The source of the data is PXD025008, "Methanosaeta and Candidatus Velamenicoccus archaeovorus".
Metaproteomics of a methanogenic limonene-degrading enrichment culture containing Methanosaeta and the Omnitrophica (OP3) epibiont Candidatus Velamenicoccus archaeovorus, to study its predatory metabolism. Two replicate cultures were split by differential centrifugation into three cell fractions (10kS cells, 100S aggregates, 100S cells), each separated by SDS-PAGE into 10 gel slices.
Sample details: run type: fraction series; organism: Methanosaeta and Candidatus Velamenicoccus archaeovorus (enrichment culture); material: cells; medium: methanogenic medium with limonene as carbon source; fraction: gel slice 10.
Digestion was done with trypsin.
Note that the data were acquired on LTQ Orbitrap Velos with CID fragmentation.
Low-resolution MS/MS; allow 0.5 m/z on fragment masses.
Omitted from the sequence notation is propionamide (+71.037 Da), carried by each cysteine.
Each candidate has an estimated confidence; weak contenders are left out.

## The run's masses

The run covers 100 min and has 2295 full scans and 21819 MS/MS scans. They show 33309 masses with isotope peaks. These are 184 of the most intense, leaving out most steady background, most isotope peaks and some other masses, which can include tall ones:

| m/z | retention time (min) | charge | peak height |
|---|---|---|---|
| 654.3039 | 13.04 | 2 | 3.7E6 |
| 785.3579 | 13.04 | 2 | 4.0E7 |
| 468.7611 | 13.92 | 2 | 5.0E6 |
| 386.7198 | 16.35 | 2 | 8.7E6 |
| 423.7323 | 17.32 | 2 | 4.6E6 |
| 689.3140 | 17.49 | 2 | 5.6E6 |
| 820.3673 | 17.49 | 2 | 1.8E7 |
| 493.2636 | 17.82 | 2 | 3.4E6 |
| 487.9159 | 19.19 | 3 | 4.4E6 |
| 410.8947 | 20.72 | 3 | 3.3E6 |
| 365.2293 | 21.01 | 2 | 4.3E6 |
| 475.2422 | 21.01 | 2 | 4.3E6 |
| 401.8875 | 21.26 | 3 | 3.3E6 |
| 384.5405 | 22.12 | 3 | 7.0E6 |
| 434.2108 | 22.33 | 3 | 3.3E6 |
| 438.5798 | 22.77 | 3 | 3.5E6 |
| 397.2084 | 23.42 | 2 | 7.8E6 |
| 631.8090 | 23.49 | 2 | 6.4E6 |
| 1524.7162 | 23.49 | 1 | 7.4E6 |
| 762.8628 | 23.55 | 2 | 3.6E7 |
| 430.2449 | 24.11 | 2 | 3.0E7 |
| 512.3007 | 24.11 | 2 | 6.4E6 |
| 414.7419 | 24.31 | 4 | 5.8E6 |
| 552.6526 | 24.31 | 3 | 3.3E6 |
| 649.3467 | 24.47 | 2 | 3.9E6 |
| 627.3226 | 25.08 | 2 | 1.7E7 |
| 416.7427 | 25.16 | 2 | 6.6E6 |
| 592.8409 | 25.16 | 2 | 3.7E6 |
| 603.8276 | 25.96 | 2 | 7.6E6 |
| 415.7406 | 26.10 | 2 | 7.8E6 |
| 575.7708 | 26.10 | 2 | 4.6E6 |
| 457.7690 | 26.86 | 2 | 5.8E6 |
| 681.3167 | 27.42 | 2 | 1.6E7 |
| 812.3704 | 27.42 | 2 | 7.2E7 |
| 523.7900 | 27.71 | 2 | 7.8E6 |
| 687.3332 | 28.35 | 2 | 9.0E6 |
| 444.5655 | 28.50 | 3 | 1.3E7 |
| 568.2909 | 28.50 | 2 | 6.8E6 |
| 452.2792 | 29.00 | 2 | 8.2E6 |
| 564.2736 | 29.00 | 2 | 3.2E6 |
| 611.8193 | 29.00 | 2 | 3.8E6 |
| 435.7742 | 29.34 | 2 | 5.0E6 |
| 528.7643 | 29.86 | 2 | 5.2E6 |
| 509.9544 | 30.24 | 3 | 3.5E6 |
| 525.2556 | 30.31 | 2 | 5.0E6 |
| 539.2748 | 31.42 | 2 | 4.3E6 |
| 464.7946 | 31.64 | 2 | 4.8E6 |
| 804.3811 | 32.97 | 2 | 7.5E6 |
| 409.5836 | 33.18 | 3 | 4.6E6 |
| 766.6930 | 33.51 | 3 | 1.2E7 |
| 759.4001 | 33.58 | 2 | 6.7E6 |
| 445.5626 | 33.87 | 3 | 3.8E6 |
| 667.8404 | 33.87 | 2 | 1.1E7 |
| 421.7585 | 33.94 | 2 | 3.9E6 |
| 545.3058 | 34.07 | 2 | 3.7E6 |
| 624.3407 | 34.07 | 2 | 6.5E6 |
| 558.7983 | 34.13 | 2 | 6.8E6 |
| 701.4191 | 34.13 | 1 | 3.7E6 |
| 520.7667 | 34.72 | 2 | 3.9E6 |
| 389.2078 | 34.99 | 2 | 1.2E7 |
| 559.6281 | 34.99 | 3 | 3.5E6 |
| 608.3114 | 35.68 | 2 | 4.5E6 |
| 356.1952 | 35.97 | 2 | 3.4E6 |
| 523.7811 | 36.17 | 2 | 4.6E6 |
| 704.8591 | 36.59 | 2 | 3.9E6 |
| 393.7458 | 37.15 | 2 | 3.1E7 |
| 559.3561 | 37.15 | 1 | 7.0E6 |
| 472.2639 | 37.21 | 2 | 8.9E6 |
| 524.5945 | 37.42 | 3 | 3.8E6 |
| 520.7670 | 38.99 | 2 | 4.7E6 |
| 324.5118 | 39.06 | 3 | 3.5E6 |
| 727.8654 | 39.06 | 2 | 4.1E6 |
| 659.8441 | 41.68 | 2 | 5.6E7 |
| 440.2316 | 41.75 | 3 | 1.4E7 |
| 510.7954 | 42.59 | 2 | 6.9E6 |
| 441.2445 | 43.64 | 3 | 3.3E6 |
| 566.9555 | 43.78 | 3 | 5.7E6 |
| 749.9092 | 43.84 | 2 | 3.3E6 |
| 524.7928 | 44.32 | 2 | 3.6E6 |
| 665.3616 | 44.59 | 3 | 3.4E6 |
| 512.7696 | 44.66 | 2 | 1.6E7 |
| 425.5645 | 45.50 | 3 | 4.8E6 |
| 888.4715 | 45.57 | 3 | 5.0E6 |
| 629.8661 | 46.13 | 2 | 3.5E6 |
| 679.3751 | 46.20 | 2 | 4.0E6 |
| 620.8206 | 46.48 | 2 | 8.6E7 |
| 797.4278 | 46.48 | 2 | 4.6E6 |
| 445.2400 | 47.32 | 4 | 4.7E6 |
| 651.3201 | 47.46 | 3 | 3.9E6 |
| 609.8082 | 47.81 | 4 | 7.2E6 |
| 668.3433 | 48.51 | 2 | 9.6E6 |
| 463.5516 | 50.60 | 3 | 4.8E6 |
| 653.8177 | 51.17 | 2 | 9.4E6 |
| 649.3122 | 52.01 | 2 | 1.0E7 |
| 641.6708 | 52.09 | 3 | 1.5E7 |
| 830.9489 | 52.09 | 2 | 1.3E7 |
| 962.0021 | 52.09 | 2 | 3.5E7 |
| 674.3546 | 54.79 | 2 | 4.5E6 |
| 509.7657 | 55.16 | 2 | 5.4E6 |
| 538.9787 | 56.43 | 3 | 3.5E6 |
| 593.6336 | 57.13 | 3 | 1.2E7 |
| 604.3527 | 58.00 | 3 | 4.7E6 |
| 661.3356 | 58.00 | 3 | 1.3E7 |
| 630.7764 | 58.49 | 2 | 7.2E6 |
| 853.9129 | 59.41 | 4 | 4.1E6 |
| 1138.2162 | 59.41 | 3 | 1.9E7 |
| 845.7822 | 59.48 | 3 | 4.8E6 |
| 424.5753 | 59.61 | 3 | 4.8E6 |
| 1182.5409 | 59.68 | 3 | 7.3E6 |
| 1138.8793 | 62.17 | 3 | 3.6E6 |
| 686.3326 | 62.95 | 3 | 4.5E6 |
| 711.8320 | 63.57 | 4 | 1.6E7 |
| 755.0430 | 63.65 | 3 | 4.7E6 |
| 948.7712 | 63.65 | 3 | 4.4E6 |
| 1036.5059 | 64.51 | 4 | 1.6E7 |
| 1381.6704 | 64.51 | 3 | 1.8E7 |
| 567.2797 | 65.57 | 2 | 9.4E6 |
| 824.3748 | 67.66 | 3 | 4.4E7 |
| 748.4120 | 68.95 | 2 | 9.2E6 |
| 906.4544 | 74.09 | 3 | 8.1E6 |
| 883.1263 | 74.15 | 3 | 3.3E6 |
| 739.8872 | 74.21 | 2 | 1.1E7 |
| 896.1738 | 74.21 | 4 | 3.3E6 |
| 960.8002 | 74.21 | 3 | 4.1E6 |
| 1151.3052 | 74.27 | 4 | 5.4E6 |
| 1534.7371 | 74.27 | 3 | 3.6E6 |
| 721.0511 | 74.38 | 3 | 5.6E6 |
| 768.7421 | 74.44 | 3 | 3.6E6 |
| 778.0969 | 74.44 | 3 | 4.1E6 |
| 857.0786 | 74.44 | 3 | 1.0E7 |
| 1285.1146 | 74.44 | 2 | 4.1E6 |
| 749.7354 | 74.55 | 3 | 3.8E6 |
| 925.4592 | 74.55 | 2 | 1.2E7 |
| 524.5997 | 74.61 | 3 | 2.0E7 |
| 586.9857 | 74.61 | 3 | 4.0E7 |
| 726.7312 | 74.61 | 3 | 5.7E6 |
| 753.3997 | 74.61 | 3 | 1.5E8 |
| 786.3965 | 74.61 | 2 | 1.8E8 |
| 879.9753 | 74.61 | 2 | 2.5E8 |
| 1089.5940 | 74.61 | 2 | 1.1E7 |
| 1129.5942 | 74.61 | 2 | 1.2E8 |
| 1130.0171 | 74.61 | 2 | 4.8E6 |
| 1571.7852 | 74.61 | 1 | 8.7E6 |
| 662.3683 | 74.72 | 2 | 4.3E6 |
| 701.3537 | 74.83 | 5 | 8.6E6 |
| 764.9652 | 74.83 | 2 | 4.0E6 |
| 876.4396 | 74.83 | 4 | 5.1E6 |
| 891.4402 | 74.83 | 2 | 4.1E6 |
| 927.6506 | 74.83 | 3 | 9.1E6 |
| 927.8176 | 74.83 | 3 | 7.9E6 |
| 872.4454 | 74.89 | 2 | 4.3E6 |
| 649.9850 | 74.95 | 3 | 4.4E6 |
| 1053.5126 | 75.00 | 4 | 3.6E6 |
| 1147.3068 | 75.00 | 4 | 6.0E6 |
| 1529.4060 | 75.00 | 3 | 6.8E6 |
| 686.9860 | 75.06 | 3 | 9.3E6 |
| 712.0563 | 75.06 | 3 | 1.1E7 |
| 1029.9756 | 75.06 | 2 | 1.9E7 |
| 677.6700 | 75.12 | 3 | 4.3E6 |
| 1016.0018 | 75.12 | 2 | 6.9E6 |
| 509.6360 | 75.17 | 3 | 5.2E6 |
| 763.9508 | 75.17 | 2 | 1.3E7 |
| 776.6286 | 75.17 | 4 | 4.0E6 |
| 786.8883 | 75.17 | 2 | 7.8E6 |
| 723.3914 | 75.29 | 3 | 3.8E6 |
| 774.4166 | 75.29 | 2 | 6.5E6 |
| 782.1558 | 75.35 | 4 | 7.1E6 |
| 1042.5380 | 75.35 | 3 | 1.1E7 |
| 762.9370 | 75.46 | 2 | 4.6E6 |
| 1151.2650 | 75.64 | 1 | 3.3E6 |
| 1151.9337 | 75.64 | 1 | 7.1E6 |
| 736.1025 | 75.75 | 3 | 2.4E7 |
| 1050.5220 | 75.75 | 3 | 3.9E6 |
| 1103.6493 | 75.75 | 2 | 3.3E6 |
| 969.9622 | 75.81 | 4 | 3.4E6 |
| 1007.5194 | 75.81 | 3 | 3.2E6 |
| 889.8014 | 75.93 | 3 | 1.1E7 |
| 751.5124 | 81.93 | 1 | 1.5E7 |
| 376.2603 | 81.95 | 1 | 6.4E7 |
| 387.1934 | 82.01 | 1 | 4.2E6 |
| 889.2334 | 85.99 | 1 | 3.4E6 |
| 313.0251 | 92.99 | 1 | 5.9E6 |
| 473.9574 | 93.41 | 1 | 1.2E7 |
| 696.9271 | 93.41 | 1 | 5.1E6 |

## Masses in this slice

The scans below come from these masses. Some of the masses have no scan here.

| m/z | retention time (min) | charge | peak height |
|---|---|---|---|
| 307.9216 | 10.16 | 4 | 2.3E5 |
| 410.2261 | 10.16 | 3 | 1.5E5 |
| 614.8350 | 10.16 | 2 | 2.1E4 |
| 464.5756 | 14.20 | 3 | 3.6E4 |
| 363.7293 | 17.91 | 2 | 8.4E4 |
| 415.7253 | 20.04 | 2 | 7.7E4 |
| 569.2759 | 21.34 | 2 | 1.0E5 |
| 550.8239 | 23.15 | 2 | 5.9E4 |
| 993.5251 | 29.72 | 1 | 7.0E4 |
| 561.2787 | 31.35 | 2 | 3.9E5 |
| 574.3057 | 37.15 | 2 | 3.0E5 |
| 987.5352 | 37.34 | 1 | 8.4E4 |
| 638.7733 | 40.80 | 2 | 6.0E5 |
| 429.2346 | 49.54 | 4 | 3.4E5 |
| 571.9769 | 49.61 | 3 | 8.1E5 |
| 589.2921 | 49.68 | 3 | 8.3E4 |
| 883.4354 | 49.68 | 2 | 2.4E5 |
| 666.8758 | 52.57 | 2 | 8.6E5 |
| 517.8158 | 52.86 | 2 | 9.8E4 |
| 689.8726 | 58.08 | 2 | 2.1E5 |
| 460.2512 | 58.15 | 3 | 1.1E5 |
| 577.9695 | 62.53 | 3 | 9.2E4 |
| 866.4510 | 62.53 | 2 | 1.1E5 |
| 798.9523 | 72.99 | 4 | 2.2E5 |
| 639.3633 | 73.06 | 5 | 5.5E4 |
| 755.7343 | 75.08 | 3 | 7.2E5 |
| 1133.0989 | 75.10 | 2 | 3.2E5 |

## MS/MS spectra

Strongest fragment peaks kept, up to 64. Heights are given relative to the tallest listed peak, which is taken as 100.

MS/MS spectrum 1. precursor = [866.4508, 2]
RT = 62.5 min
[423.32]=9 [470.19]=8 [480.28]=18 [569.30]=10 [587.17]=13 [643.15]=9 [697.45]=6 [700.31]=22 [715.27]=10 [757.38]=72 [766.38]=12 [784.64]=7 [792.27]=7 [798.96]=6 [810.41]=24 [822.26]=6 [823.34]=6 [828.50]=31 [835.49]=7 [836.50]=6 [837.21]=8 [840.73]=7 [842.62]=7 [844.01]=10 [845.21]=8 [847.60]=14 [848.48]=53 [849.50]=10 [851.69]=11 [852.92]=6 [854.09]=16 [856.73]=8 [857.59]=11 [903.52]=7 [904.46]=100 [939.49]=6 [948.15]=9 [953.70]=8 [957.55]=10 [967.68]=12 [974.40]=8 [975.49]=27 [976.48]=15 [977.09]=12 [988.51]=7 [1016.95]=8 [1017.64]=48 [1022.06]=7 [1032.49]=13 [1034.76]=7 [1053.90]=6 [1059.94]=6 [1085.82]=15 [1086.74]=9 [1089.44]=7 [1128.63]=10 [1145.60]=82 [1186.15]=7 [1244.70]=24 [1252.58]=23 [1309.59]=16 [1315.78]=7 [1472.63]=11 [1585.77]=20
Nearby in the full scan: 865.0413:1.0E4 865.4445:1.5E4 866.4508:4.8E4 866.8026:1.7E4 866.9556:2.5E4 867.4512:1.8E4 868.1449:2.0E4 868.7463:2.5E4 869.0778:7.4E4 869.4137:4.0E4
Assignments:
  423.32 y3 +YIK
  480.28 y4 +G
  700.31 y6 +GY
  757.38 y7 +G
  904.46 y8 +F
  1017.64 y9 +I
  1145.60 y10 +Q
  1244.70 y11 +V
  1315.78 y12 +A
  766.38 y14(2+) +TD
  587.17 b6
  715.27 b7 +Q
  828.50 b8 +I
  975.49 b9 +F
  1032.49 b10 +G
  1089.44 b11 +G
  1252.58 b12 +Y
  1309.59 b13 +G
  1472.63 b14 +Y
  1585.77 b15 +I
  1128.63 y10-NH3
  470.19 b5-H2O
  569.30 b6-H2O
  697.45 b7-H2O
  810.41 b8-H2O
  957.55 b9-H2O
  857.59 parent-H2O(2+)
  976.48 b9 13C
Call: VTTDAVQIFGGYGYIK [very high, 99%]

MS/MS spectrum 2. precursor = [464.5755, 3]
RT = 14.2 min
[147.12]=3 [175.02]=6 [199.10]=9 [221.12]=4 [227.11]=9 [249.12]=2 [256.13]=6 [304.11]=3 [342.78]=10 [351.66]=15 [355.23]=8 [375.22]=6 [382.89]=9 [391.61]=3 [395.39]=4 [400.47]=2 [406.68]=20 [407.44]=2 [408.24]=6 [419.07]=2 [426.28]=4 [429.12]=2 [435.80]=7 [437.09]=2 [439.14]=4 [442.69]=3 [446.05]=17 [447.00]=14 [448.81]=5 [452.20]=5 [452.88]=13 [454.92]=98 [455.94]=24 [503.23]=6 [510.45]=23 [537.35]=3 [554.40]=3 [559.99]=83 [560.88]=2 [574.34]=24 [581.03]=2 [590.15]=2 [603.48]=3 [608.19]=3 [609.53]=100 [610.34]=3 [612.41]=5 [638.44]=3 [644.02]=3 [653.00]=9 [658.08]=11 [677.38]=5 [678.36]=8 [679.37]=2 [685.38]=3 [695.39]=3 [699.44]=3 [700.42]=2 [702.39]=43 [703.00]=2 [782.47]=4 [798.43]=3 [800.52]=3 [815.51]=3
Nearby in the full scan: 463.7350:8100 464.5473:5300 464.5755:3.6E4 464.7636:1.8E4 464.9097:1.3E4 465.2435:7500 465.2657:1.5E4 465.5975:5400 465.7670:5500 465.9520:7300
Assignments:
  702.39 y6
  351.66 y6(2+)
  452.88 y8(2+) +DS
  510.45 y9(2+) +D
  559.99 y10(2+) +V
  653.00 y12(2+) +SV
  342.78 y6-H2O(2+)
  256.13 b3-H2O
  147.12 a2
  406.68 y11(3+) or b12(3+)
  609.53 y11(2+) or b12(2+)
Call: SSVVDDSVKDKGR [very high, 99%]

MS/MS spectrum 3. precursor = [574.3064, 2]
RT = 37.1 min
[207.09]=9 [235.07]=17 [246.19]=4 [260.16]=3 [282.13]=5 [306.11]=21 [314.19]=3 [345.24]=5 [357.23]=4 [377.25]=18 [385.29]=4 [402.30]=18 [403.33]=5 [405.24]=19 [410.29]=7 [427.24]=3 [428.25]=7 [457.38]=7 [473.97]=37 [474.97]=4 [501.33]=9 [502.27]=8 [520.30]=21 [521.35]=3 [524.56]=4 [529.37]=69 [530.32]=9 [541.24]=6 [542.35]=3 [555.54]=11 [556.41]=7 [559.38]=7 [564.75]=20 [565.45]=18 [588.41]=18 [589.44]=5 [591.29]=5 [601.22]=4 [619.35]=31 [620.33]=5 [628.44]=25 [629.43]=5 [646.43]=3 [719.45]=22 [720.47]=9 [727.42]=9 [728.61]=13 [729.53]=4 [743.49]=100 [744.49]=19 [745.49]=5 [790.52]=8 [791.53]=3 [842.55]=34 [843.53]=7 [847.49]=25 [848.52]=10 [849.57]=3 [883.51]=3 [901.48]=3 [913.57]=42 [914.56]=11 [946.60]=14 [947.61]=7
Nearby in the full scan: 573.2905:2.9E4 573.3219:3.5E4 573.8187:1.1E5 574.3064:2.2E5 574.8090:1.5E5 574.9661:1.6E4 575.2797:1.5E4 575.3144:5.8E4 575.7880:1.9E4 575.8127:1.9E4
Assignments:
  345.24 y3 +GIR
  529.37 y5 +PS
  628.44 y6 +V
  743.49 y7 +D
  842.55 y8 +V
  913.57 y9 +A
  457.38 y9(2+)
  235.07 b2 +YA
  306.11 b3 +A
  405.24 b4 +V
  520.30 b5 +D
  619.35 b6 +V
  207.09 a2
  377.25 a4
  565.45 parent-H2O(2+)
  521.35 b5 13C
  530.32 y5 13C
  620.33 b6 13C
  629.43 y6 13C
  744.49 y7 13C
  843.53 y8 13C
  914.56 y9 13C
Call: YAAVDVPSGIR [very high, 99%]

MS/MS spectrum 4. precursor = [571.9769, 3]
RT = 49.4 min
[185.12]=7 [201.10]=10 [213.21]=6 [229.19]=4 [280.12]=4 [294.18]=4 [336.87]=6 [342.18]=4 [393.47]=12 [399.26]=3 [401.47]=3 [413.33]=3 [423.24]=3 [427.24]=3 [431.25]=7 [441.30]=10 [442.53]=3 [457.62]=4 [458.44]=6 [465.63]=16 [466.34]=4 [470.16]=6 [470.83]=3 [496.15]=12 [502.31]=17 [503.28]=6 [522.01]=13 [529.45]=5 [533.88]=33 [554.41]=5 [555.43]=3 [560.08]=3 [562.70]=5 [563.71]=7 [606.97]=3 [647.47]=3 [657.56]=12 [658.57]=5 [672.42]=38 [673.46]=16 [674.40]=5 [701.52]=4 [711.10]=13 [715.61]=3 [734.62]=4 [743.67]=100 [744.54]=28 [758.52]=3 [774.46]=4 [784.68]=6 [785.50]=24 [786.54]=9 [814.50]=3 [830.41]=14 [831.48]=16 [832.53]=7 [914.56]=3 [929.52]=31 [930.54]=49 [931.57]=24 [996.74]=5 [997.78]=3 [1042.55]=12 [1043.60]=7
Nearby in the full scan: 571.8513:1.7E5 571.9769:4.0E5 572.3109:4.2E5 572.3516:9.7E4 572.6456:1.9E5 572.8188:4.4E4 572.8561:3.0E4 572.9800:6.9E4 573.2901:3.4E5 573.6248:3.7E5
Assignments:
  294.18 y2 +FK
  431.25 y3 +H
  502.31 y4 +A
  672.42 y6 +VA
  785.50 y7 +I
  393.47 y7(2+)
  657.56 y12(2+)
  743.67 y14(2+) +GD
  496.15 y14(3+)
  533.88 y15(3+) +I
  229.19 b2 +DI
  830.41 b8
  929.52 b9 +V
  465.63 b9(2+)
  1042.55 b10 +I
  522.01 b10(2+)
  606.97 b12(2+) +VA
  711.10 b14(2+) +AH
  201.10 a2 or b4(2+)
  503.28 y4 13C
  673.46 y6 13C
  786.54 y7 13C
  1043.60 b10 13C
Call: DIGDSKDVVIVAAHFK [very high, 99%]

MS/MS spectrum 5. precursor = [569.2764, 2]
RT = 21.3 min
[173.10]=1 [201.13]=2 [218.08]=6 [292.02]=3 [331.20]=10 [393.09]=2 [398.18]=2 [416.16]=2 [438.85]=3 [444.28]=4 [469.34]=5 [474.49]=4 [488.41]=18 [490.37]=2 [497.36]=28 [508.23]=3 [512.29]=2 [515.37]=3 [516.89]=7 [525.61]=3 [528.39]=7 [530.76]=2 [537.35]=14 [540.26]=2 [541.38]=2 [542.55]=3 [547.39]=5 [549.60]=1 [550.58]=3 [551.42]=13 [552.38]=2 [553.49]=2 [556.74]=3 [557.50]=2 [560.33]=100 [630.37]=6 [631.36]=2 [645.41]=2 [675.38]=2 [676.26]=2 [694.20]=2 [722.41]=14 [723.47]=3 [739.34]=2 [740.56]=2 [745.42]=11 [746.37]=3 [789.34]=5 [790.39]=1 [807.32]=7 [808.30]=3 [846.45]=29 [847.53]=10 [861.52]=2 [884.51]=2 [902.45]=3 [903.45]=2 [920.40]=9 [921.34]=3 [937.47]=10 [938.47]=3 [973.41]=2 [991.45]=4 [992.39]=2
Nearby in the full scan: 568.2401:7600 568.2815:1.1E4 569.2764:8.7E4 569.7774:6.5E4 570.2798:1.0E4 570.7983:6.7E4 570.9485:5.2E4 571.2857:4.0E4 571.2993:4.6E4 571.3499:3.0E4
Assignments:
  218.08 y2 +AK
  331.20 y3 +I
  444.28 y4 +I
  515.37 y5 +A
  630.37 y6 +D
  745.42 y7 +D
  846.45 y8 +T
  292.02 b3 +SGM[+15.9949]
  393.09 b4 +T
  508.23 b5 +D
  694.20 b7 +DA
  807.32 b8 +I
  920.40 b9 +I
  991.45 b10 +A
  201.13 y2-NH3
  488.41 y9-H2O(2+)
  676.26 b7-H2O
  789.34 b8-H2O
  902.45 b9-H2O
  497.36 y9(2+) or y5-H2O
  560.33 parent-H2O(2+)
  631.36 y6 13C
  746.37 y7 13C
  790.39 b8-H2O 13C
  808.30 b8 13C
  847.53 y8 13C
  903.45 b9-H2O 13C
  921.34 b9 13C
  992.39 b10 13C
Call: SGM[+15.9949]TDDAIIAK [very high, 99%]

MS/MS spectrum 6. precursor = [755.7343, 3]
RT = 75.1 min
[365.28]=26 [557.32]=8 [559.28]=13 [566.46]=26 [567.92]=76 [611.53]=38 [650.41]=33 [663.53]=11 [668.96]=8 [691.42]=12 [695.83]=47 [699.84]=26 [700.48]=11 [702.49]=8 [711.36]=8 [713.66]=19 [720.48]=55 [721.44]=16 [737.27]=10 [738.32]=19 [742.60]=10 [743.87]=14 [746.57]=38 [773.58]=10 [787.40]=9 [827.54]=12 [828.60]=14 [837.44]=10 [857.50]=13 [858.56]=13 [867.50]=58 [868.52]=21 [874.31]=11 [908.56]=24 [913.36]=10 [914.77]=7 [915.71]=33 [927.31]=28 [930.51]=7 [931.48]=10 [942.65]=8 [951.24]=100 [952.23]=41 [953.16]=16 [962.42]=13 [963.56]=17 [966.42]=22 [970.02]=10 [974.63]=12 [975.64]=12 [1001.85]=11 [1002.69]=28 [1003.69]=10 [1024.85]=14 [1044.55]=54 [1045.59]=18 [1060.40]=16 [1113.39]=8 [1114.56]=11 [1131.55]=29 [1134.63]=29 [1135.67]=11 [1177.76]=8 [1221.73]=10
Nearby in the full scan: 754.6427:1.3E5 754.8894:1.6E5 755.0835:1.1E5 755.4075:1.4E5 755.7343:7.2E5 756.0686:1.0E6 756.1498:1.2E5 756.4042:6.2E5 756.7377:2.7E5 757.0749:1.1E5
Assignments:
  365.28 y3 +FAK
  663.53 y6 +NIA
  720.48 y7 +G
  867.50 y8 +F
  966.42 y9 +V
  1134.63 y11 +PA
  567.92 y11(2+)
  1221.73 y12 +S
  611.53 y12(2+)
  559.28 b5
  787.40 b7 +DL
  931.48 b9 +SG
  1044.55 b10 +I
  1131.55 b11 +S
  566.46 b11(2+)
  650.41 b13(2+) +PA
  699.84 b14(2+) +V
  773.58 b15(2+) +F
  915.71 b18(2+) +GNI
  951.24 b19(2+) +A
  1024.85 b20(2+) +F
  1060.40 b21(2+) +A
  702.49 y7-H2O
  557.32 b11-H2O(2+)
  721.44 y7 13C
  868.52 y8 13C
  1045.59 b10 13C
  1135.67 y11 13C
Call: NPYALDLSGISPAVFGNIAFAK [very high, 99%]

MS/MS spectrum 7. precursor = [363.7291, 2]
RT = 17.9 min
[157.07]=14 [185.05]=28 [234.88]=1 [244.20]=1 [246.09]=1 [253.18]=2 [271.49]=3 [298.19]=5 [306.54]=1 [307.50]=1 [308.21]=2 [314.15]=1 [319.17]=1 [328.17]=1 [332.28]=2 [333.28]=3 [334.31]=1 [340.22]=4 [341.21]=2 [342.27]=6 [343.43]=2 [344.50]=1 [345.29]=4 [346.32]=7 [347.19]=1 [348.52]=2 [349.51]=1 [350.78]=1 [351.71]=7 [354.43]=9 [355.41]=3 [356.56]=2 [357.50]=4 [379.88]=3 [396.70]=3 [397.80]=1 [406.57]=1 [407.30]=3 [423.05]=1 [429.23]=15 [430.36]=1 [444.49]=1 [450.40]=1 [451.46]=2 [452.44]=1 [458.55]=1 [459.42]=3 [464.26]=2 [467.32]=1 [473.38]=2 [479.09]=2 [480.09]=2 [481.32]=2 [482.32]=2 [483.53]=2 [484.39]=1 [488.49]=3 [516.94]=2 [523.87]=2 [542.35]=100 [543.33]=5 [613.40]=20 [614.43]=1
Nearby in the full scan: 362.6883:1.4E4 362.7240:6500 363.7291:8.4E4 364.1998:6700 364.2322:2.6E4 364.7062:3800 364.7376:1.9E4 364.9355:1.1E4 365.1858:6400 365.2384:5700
Assignments:
  429.23 y4
  542.35 y5 +L
  613.40 y6 +A
  185.05 b2 +IA
  298.19 b3 +L
  340.22 y3-H2O
  157.07 a2
  354.43 parent-H2O(2+)
  430.36 y4 13C
  543.33 y5 13C
  614.43 y6 13C
Call: IALANPK [low, 45%]; anything else [low, 55%]

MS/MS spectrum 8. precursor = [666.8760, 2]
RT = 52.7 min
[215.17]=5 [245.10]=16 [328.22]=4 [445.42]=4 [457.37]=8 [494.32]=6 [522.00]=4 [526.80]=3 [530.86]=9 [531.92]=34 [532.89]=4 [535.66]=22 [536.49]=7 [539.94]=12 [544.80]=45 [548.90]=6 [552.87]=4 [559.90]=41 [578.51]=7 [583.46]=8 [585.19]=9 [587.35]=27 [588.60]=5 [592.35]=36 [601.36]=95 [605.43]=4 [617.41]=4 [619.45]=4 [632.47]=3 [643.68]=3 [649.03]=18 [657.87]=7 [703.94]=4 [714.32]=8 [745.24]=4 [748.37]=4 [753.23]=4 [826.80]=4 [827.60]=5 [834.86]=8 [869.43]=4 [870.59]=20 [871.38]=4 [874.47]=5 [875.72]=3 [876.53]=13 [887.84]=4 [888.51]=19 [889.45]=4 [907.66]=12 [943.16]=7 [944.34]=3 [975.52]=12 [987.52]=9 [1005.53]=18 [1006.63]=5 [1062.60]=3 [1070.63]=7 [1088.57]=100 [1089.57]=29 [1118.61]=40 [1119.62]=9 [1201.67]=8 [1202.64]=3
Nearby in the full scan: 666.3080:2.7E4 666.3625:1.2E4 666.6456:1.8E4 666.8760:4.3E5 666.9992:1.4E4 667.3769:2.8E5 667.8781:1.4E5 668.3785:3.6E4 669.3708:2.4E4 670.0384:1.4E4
Assignments:
  245.10 y2 +LI
  445.42 y4 +SI
  619.45 y5 +C
  748.37 y6 +E
  876.53 y7 +K
  1005.53 y8 +E
  1118.61 y9 +I
  559.90 y9(2+)
  215.17 b2 +TI
  328.22 b3 +I
  457.37 b4 +E
  714.32 b6 +KE
  888.51 b7 +C
  975.52 b8 +S
  1088.57 b9 +I
  544.80 b9(2+)
  1201.67 b10 +L
  987.52 y8-H2O
  870.59 b7-H2O
  1070.63 b9-H2O
  592.35 b10-H2O(2+)
  601.36 b10(2+) or y5-H2O
  657.87 parent-H2O(2+)
  889.45 b7 13C
  1006.63 y8 13C
  1089.57 b9 13C
  1119.62 y9 13C
  1202.64 b10 13C
Call: TIIEKECSILI [very high, 99%]

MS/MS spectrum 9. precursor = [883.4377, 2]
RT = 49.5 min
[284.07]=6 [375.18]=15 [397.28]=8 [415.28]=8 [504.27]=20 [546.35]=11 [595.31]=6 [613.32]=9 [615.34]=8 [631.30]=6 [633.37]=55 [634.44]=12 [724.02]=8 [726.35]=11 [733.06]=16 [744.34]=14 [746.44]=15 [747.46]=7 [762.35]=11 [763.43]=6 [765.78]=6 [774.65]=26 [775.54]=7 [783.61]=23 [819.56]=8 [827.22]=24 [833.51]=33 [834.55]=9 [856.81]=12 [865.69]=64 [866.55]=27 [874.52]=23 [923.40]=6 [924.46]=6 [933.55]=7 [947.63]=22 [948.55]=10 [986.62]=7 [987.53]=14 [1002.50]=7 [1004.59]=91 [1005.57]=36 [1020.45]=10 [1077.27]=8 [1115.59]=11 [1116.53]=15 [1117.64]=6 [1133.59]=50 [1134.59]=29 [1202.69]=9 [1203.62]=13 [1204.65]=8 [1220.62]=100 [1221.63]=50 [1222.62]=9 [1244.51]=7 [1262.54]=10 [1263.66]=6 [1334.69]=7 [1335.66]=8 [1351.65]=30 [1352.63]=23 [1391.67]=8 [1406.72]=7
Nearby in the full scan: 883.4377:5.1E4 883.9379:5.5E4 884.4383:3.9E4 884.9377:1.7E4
Assignments:
  375.18 y3 +TVR
  504.27 y4 +E
  746.44 y6 +IE
  833.51 y7 +S
  947.63 y8 +N
  1004.59 y9 +G
  1133.59 y10 +E
  1220.62 y11 +S
  1351.65 y12 +M
  733.06 y13(2+) +L
  783.61 y14(2+) +T
  827.22 y15(2+) +S
  415.28 b4
  546.35 b5 +M
  762.35 b7 +SE
  819.56 b8 +G
  933.55 b9 +N
  1020.45 b10 +S
  1262.54 b12 +IE
  1391.67 b13 +E
  986.62 y9-H2O
  987.53 y9-NH3
  1202.69 y11-H2O
  1203.62 y11-NH3
  1334.69 y12-NH3
  724.02 y13-H2O(2+)
  284.07 b3-H2O
  397.28 b4-H2O
  744.34 b7-H2O
  1002.50 b10-H2O
  1244.51 b12-H2O
  615.34 b6-H2O or y5-H2O
  633.37 y5 or b6
  1115.59 b11-H2O or y10-H2O
  1116.53 b11-NH3 or y10-NH3
  874.52 parent-H2O(2+)
  747.46 y6 13C
  763.43 b7 13C
  834.55 y7 13C
  948.55 y8 13C
  1005.57 y9 13C
  1134.59 y10 13C
  1204.65 y11-NH3 13C
  1221.63 y11 13C
  1263.66 b12 13C
  1352.63 y12 13C
Call: ISTLMSEGNSIEETVR [very high, 99%]

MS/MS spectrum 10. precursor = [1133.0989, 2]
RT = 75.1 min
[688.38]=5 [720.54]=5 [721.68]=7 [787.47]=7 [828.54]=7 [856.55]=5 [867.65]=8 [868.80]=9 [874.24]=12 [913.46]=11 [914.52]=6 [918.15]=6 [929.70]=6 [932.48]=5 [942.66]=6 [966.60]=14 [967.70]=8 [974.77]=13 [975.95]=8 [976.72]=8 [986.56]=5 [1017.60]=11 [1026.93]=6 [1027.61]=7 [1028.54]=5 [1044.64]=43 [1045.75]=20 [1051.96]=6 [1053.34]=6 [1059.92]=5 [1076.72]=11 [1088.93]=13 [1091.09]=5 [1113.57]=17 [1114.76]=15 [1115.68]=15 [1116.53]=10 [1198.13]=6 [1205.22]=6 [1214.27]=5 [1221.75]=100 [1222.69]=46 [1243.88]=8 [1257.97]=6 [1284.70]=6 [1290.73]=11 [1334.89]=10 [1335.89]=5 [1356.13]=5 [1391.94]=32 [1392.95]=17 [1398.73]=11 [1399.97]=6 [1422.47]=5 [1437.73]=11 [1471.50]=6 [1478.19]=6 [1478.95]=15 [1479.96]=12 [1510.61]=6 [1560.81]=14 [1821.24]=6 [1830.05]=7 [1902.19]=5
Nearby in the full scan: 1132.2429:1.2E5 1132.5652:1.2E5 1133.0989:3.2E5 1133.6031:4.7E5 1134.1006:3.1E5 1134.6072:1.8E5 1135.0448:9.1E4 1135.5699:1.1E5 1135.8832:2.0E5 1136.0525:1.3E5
The same neutral mass as scan 6, at another charge and at about the same time. The peaks in common include scan 6's b7, b10, y7, y8, y9 and y12.
Assignments:
  720.54 y7
  867.65 y8 +F
  966.60 y9 +V
  1221.75 y12 +SPA
  1334.89 y13 +I
  1391.94 y14 +G
  1478.95 y15 +S
  787.47 b7
  874.24 b8 +S
  1044.64 b10 +GI
  1398.73 b14
  1830.05 b18
  856.55 b8-H2O
  913.46 b9-H2O
  1113.57 b11-H2O
  967.70 y9 13C
  1045.75 b10 13C
  1222.69 y12 13C
  1335.89 y13 13C
  1392.95 y14 13C
  1479.96 y15 13C
Call: NPYALDLSGISPAVFGNIAFAK [high, 90%]

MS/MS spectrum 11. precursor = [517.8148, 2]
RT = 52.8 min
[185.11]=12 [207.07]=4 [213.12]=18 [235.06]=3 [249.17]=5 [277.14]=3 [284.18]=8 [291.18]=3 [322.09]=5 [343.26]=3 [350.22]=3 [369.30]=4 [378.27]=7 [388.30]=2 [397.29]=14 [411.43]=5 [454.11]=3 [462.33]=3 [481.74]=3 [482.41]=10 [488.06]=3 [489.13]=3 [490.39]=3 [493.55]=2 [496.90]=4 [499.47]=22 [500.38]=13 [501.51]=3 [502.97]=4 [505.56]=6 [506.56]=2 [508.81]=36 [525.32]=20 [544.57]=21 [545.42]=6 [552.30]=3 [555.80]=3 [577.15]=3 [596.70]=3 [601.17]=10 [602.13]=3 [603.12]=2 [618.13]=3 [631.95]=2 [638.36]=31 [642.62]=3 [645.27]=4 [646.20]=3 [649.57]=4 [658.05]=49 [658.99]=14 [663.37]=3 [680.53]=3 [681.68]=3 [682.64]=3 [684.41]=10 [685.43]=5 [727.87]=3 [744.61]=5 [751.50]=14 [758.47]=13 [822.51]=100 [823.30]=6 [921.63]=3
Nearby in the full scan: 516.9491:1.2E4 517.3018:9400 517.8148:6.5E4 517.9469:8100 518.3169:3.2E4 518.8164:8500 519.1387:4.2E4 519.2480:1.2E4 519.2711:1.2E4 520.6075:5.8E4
Assignments:
  291.18 y3 +SGK
  378.27 y4 +S
  525.32 y5 +F
  638.36 y6 +L
  751.50 y7 +L
  822.51 y8 +A
  921.63 y9 +V
  213.12 b2 +IV
  284.18 b3 +A
  397.29 b4 +L
  744.61 b7 +LFS
  185.11 a2
  369.30 a4
  482.41 a5
  508.81 parent-H2O(2+)
Call: IVALLFSSGK [very high, 99%]

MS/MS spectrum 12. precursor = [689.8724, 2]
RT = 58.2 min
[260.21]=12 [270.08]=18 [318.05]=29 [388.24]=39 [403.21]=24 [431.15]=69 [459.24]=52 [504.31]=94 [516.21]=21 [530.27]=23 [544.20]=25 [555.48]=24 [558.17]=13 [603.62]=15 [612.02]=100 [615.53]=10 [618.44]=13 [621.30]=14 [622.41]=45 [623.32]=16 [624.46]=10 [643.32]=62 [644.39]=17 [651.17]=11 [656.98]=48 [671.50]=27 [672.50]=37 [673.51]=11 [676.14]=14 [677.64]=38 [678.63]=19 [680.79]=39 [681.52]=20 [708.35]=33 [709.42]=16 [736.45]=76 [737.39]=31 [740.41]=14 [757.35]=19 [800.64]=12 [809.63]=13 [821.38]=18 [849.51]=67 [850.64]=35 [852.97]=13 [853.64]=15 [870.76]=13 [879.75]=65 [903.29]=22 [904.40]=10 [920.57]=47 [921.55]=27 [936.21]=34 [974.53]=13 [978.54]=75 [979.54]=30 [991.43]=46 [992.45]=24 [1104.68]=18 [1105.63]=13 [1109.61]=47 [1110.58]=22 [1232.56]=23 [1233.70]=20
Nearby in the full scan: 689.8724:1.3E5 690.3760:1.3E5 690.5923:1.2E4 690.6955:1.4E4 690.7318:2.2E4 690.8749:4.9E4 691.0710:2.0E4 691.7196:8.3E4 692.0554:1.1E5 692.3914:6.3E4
Assignments:
  388.24 y3 +LQK
  459.24 y4 +A
  622.41 y5 +Y
  736.45 y6 +N
  849.51 y7 +I
  978.54 y8 +E
  1109.61 y9 +M
  555.48 y9(2+)
  612.02 y10(2+) +L
  270.08 b3 +GVL
  530.27 b5 +ME
  643.32 b6 +I
  757.35 b7 +N
  920.57 b8 +Y
  991.43 b9 +A
  1104.68 b10 +L
  1232.56 b11 +Q
  740.41 b7-NH3
  974.53 b9-NH3
  680.79 parent-H2O(2+)
  623.32 y5 13C
  644.39 b6 13C
  737.39 y6 13C
  850.64 y7 13C
  921.55 b8 13C
  979.54 y8 13C
  992.45 b9 13C
  1105.63 b10 13C
  1110.58 y9 13C
  1233.70 b11 13C
Call: GVLMEINYALQK [very high, 99%]

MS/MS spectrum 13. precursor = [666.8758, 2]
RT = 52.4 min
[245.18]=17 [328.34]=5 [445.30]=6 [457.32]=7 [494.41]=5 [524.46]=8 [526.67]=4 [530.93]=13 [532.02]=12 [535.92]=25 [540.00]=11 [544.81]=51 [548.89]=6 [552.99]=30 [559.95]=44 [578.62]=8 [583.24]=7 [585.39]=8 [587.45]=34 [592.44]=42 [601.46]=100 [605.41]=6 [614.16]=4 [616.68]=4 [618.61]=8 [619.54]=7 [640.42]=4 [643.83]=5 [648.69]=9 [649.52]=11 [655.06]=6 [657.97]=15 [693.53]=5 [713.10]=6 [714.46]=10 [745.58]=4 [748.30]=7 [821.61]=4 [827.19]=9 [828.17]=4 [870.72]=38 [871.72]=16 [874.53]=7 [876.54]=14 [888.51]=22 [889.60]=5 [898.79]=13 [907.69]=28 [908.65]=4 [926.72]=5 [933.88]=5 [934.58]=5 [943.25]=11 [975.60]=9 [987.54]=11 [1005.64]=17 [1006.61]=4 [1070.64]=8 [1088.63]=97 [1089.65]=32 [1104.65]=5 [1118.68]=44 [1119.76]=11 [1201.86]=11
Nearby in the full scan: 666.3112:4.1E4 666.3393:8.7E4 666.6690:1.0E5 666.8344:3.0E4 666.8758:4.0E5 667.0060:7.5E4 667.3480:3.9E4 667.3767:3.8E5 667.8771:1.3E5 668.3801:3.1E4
The same precursor as scan 8 and at about the same time. Shared peaks include scan 8's b9(2+), y2, y4, y6, y7, y8, y9 and y9(2+).
Assignments:
  245.18 y2 +LI
  445.30 y4 +SI
  748.30 y6 +EC
  876.54 y7 +K
  1005.64 y8 +E
  1118.68 y9 +I
  559.95 y9(2+)
  328.34 b3 +TII
  457.32 b4 +E
  585.39 b5 +K
  714.46 b6 +E
  888.51 b7 +C
  975.60 b8 +S
  1088.63 b9 +I
  544.81 b9(2+)
  601.46 b10(2+) +L
  987.54 y8-H2O
  1070.64 b9-H2O
  657.97 parent-H2O(2+)
  889.60 b7 13C
  1006.61 y8 13C
  1089.65 b9 13C
  1119.76 y9 13C
Call: TIIEKECSILI [very high, 99%]

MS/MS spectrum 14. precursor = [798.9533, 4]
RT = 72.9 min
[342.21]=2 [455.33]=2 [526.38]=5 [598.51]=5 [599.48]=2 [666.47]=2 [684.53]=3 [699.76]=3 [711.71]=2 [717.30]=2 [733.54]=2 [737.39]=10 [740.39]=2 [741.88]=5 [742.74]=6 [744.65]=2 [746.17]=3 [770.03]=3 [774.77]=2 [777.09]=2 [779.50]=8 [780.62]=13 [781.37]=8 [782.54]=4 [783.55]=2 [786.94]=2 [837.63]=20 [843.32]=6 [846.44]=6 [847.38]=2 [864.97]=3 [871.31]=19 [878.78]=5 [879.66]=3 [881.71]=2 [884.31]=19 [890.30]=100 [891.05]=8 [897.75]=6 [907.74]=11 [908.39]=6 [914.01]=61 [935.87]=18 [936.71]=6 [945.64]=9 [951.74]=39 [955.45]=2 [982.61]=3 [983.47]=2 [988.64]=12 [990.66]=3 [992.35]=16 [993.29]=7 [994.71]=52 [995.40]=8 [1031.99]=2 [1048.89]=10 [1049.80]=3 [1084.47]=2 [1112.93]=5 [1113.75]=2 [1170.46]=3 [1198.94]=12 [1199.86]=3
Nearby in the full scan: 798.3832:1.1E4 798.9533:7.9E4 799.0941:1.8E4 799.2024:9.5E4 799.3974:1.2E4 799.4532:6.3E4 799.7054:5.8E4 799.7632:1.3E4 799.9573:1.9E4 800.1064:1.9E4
Assignments:
  598.51 y5
  881.71 y8 +VAI
  878.78 y16(2+)
  935.87 y17(2+) +N
  992.35 y18(2+) +I
  1048.89 y19(2+) +L
  1112.93 y21(2+) +GA
  780.62 y22(3+) +D
  1198.94 y23(2+) +G
  871.31 y25(3+) +TI
  890.30 y26(3+) +G
  994.71 y29(3+) +ELA
  342.21 b3 +VLE
  455.33 b4 +L
  526.38 b5 +A
  684.53 b7 +GT
  907.74 y27-H2O(3+)
  666.47 b7-H2O
  779.50 b8-H2O
  599.48 y5 13C
Call: VLELAGTIGDGALINASNPKDFDVAIPIIKK [very high, 99%]

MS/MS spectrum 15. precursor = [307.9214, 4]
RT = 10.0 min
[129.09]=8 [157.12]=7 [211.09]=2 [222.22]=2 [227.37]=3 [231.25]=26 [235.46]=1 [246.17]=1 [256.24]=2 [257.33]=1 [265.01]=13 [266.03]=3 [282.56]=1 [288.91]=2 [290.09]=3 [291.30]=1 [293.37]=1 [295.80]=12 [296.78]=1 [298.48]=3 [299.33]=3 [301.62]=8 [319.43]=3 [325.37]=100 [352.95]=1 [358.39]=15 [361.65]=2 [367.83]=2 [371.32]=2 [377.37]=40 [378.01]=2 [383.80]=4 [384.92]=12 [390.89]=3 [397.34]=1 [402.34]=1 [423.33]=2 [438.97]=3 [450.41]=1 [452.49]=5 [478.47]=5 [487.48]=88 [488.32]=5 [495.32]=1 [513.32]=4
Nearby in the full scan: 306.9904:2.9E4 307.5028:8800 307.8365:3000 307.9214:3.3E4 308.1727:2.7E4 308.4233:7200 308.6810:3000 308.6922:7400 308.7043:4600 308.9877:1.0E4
Assignments:
  231.25 y4(2+)
  438.97 y8(2+)
  487.48 y9(2+) +P
  325.37 y9(3+)
  358.39 y10(3+) +V
  377.37 y11(3+) +G
  157.12 b2 +VG
  256.24 b3 +V
  384.92 b8(2+)
  129.09 a2 or y1-H2O
Call: VGVPGDKDASRK [very high, 98%]

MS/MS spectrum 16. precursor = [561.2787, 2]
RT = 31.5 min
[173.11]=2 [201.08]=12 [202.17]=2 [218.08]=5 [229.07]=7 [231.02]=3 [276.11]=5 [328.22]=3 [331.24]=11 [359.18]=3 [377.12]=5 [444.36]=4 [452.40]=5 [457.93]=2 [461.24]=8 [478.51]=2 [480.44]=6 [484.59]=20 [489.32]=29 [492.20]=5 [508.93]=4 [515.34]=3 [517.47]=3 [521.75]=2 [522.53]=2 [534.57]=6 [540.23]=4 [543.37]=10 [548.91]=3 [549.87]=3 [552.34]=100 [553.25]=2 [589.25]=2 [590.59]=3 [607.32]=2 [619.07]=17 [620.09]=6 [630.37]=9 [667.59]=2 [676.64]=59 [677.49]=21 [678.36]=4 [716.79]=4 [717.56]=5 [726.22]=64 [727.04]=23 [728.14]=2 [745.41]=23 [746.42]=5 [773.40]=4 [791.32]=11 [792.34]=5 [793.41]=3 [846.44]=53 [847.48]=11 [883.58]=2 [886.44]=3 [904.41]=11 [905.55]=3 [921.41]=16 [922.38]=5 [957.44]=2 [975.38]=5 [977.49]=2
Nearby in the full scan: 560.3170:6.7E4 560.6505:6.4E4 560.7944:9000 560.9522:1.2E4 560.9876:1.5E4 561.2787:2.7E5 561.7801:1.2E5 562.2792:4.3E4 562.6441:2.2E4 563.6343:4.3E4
Compared with scan 5, the neutral mass is about 16.00 Da lighter. The peaks in common include that scan's y2, y3, y4, y5, y6, y7 and y8. Moved by the same mass: that scan's b3 to 276.11, b4 to 377.12, b5 to 492.20, b8 to 791.32, b9 to 904.41.
Assignments:
  218.08 y2 +AK
  331.24 y3 +I
  444.36 y4 +I
  515.34 y5 +A
  630.37 y6 +D
  745.41 y7 +D
  846.44 y8 +T
  977.49 y9 +M
  489.32 y9(2+)
  276.11 b3 +SGM
  377.12 b4 +T
  492.20 b5 +D
  607.32 b6 +D
  791.32 b8 +AI
  904.41 b9 +I
  975.38 b10 +A
  201.08 y2-NH3
  359.18 b4-H2O
  589.25 b6-H2O
  773.40 b8-H2O
  886.44 b9-H2O
  957.44 b10-H2O
  552.34 parent-H2O(2+)
  746.42 y7 13C
  792.34 b8 13C
  847.48 y8 13C
  905.55 b9 13C
Call: SGMTDDAIIAK [very high, 99%]

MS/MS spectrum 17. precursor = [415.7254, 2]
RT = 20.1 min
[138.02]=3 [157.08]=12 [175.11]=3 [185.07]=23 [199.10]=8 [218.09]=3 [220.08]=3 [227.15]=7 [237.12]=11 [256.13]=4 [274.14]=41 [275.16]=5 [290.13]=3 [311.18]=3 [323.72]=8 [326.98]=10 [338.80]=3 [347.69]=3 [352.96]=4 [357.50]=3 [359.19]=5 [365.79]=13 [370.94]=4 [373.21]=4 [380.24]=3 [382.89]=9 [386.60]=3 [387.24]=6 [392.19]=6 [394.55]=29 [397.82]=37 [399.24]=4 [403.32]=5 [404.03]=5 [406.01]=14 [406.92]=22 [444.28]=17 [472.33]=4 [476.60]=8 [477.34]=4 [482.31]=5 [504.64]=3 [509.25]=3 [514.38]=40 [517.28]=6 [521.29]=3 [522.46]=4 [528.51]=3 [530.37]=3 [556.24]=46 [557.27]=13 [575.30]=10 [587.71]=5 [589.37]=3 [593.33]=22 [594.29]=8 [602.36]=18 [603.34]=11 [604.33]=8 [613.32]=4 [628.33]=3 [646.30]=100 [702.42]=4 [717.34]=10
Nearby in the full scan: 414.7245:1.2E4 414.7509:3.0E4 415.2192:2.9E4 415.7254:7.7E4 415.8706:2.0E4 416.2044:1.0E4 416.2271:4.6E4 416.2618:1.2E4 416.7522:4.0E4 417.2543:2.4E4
Assignments:
  218.09 y2 +AK
  444.28 y4 +PE
  575.30 y5 +M
  646.30 y6 +A
  717.34 y7 +A
  185.07 b2 +LA
  256.13 b3 +A
  387.24 b4 +M
  613.32 b6 +PE
  628.33 y6-H2O
  157.08 a2
  406.92 parent-H2O(2+)
Call: LAAMPEAK [high, 95%]

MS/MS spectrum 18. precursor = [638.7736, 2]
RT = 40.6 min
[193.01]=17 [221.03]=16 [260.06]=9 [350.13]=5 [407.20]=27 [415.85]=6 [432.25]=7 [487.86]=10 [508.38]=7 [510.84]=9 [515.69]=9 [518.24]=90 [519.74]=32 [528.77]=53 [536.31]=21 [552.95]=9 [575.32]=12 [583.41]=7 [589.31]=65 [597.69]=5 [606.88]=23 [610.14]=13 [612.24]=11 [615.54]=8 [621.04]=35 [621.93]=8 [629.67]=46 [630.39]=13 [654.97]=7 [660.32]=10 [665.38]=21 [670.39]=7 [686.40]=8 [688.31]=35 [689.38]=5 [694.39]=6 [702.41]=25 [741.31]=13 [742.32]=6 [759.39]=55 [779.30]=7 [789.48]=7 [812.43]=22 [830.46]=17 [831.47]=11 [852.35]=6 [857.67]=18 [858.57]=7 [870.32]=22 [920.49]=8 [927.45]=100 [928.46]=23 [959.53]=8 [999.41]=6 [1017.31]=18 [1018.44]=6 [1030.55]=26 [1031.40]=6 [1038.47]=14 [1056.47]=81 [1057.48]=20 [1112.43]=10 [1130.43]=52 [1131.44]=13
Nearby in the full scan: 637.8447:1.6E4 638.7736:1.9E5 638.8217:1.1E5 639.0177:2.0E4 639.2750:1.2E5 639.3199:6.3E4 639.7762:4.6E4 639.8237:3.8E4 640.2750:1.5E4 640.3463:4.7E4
Assignments:
  260.06 y2 +LK
  407.20 y3 +F
  536.31 y4 +E
  665.38 y5 +E
  812.43 y6 +M[+15.9949]
  927.45 y7 +D
  1056.47 y8 +E
  528.77 y8(2+)
  221.03 b2 +GY
  350.13 b3 +E
  612.24 b5 +DM[+15.9949]
  741.31 b6 +E
  870.32 b7 +E
  1017.31 b8 +F
  1130.43 b9 +L
  1038.47 y8-H2O
  519.74 y8-H2O(2+)
  852.35 b7-H2O
  999.41 b8-H2O
  1112.43 b9-H2O
  193.01 a2
  629.67 parent-H2O(2+)
  742.32 b6 13C
  928.46 y7 13C
  1018.44 b8 13C
  1057.48 y8 13C
  1131.44 b9 13C
Call: GYEDM[+15.9949]EEFLK [very high, 99%]

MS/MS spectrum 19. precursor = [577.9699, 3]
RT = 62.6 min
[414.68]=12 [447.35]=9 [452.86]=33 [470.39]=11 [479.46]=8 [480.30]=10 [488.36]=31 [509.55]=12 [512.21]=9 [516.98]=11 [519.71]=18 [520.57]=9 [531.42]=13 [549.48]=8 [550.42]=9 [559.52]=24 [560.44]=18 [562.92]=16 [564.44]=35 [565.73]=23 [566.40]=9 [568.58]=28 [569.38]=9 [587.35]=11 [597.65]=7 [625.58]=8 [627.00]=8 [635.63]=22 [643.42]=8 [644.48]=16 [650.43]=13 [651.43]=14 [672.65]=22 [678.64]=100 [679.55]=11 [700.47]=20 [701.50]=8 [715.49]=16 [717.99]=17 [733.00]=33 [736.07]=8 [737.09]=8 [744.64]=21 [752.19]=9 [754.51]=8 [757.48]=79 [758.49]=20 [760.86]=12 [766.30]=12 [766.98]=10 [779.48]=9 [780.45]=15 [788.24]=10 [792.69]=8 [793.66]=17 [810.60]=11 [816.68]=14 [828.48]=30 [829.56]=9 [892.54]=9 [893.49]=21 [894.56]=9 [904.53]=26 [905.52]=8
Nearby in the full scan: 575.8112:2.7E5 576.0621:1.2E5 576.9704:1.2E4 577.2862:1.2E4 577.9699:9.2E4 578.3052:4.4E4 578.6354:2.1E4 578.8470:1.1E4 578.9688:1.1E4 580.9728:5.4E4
Same neutral mass as scan 1, at another charge and at about the same time. Shared peaks include scan 1's b6, b7, b8, y4, y6, y7 and y8.
Assignments:
  480.30 y4
  643.42 y5 +Y
  700.47 y6 +G
  757.48 y7 +G
  904.53 y8 +F
  452.86 y8(2+)
  509.55 y9(2+) +I
  587.35 b6
  715.49 b7 +Q
  828.48 b8 +I
  516.98 b10(2+) +FG
  627.00 b12(2+) +GY
  793.66 b15(2+) +GYI
  479.46 b9-H2O(2+)
  488.36 b5 or b9(2+)
  701.50 y6 13C
  758.49 y7 13C
  829.56 b8 13C
  905.52 y8 13C
Call: VTTDAVQIFGGYGYIK [very high, 99%]

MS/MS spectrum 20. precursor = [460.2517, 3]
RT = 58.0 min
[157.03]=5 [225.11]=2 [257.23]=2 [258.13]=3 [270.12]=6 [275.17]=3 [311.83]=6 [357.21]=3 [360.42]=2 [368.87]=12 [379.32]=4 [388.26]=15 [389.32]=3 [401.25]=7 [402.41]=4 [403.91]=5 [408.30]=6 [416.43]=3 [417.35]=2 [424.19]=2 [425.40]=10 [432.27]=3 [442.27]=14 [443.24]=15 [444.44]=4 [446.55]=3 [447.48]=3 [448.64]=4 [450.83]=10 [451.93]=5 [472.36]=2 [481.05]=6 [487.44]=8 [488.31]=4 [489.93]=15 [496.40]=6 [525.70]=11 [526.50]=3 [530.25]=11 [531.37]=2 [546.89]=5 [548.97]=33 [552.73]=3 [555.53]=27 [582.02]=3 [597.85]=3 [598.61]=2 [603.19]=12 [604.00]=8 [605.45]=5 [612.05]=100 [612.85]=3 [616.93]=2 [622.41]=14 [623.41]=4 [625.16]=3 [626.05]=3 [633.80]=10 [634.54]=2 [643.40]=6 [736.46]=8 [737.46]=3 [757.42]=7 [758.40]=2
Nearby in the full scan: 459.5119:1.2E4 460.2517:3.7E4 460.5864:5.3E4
Same neutral mass as scan 12, at another charge and at about the same time. The peaks in common include scan 12's b5, b6, b7, y3, y5, y6, y9(2+) and y10(2+).
Assignments:
  275.17 y2 +QK
  388.26 y3 +L
  622.41 y5 +YA
  736.46 y6 +N
  368.87 y6(2+)
  425.40 y7(2+) +I
  489.93 y8(2+) +E
  555.53 y9(2+) +M
  612.05 y10(2+) +L
  157.03 b2 +GV
  270.12 b3 +L
  401.25 b4 +M
  530.25 b5 +E
  643.40 b6 +I
  757.42 b7 +N
  442.27 y4-NH3
  389.32 y3 13C
  531.37 b5 13C
  623.41 y5 13C
  737.46 y6 13C
  758.40 b7 13C
Call: GVLMEINYALQK [very high, 99%]

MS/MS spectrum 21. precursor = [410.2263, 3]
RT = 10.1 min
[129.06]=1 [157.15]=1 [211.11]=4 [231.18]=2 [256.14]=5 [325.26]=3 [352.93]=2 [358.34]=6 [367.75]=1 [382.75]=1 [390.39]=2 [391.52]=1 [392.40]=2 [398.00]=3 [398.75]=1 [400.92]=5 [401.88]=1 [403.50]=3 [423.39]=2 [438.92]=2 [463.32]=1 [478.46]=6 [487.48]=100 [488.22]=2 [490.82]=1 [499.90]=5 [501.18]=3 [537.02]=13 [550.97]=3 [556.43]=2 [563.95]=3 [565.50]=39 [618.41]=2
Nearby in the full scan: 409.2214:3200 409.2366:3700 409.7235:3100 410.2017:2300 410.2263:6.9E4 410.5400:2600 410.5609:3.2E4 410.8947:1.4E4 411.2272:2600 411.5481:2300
The same neutral mass as scan 15, at another charge and at about the same time. Shared peaks include scan 15's b3, y4(2+), y9(2+) and y10(3+).
Assignments:
  231.18 y4(2+)
  487.48 y9(2+)
  537.02 y10(2+) +V
  358.34 y10(3+)
  565.50 y11(2+) +G
  256.14 b3 +VGV
Call: VGVPGDKDASRK [very high, 99%]

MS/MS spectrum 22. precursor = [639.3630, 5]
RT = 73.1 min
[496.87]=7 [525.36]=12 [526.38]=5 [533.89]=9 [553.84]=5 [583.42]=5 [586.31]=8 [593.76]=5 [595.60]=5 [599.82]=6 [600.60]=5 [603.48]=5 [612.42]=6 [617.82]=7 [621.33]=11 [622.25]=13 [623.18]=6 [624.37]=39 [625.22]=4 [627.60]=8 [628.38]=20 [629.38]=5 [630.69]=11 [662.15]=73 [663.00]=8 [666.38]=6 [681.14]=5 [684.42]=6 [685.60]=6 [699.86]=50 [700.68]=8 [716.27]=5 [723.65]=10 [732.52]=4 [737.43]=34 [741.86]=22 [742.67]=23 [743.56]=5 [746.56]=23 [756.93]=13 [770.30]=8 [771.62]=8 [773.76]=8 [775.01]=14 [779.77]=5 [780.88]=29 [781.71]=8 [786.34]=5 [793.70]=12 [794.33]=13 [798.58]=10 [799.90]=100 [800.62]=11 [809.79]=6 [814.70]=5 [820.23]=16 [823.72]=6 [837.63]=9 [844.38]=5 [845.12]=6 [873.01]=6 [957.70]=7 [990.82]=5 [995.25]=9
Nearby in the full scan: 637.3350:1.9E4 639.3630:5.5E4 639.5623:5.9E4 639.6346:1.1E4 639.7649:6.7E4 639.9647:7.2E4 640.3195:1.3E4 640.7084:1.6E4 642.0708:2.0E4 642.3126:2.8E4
Assignments:
  586.31 y16(3+)
  624.37 y17(3+) +N
  662.15 y18(3+) +I
  699.86 y19(3+) +L
  583.42 b6
  684.42 b7 +T
  798.58 b17(2+)
  666.38 b7-H2O
  799.90 y23(3+) or y14(2+)
Call: VLELAGTIGDGALINASNPKDFDVAIPIIKK [high, 90%]

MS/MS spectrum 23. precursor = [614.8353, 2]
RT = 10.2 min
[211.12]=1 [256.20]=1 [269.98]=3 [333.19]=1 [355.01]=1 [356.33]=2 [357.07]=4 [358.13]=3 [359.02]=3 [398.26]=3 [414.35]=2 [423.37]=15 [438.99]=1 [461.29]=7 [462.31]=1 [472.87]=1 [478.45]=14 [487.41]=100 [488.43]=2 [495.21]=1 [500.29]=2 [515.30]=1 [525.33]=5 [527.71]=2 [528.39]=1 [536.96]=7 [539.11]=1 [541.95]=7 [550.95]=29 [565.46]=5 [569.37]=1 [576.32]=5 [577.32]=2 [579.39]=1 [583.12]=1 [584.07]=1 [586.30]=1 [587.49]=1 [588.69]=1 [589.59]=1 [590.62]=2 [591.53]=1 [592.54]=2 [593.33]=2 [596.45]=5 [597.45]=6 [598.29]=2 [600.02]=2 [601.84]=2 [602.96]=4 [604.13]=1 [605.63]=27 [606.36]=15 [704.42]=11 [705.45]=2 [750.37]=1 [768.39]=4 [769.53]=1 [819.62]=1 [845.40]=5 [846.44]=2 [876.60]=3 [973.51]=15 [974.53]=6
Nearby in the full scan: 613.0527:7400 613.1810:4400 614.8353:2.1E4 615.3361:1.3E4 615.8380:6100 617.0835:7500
Same neutral mass as scan 21, at another charge and at about the same time. Recurring here: scan 21's y9(2+), y10(2+) and y11(2+).
Assignments:
  461.29 y4
  576.32 y5 +D
  704.42 y6 +K
  876.60 y8 +GD
  973.51 y9 +P
  487.41 y9(2+)
  536.96 y10(2+) +V
  565.46 y11(2+) +G
  525.33 b6
  768.39 b8 +KD
  478.45 y9-H2O(2+)
  605.63 parent-H2O(2+)
  462.31 y4 13C
  577.32 y5 13C
  705.45 y6 13C
  769.53 b8 13C
  974.53 y9 13C
Call: VGVPGDKDASRK [very high, 99%]

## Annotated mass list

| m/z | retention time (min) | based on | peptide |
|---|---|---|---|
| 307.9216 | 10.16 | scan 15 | VGVPGDKDASRK |
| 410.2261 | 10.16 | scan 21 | VGVPGDKDASRK |
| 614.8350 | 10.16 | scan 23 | VGVPGDKDASRK |
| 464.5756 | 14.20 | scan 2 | SSVVDDSVKDKGR |
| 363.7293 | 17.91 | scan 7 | IALANPK (only a guess) |
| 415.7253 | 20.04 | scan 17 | LAAMPEAK |
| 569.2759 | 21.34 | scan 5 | SGM[+15.9949]TDDAIIAK |
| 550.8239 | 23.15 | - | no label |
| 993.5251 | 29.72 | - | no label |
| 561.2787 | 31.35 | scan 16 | SGMTDDAIIAK |
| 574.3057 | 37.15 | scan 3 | YAAVDVPSGIR |
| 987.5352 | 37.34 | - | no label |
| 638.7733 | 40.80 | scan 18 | GYEDM[+15.9949]EEFLK |
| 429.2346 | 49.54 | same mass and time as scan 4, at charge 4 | DIGDSKDVVIVAAHFK |
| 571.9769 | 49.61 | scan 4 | DIGDSKDVVIVAAHFK |
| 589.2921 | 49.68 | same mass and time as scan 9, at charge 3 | ISTLMSEGNSIEETVR |
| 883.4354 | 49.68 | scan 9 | ISTLMSEGNSIEETVR |
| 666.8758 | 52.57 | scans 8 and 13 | TIIEKECSILI |
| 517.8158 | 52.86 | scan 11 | IVALLFSSGK |
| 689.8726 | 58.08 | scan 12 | GVLMEINYALQK |
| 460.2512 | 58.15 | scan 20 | GVLMEINYALQK |
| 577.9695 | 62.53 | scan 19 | VTTDAVQIFGGYGYIK |
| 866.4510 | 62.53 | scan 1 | VTTDAVQIFGGYGYIK |
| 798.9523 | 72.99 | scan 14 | VLELAGTIGDGALINASNPKDFDVAIPIIKK |
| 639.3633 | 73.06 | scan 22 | VLELAGTIGDGALINASNPKDFDVAIPIIKK |
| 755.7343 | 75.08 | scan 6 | NPYALDLSGISPAVFGNIAFAK |
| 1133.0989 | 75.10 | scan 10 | NPYALDLSGISPAVFGNIAFAK |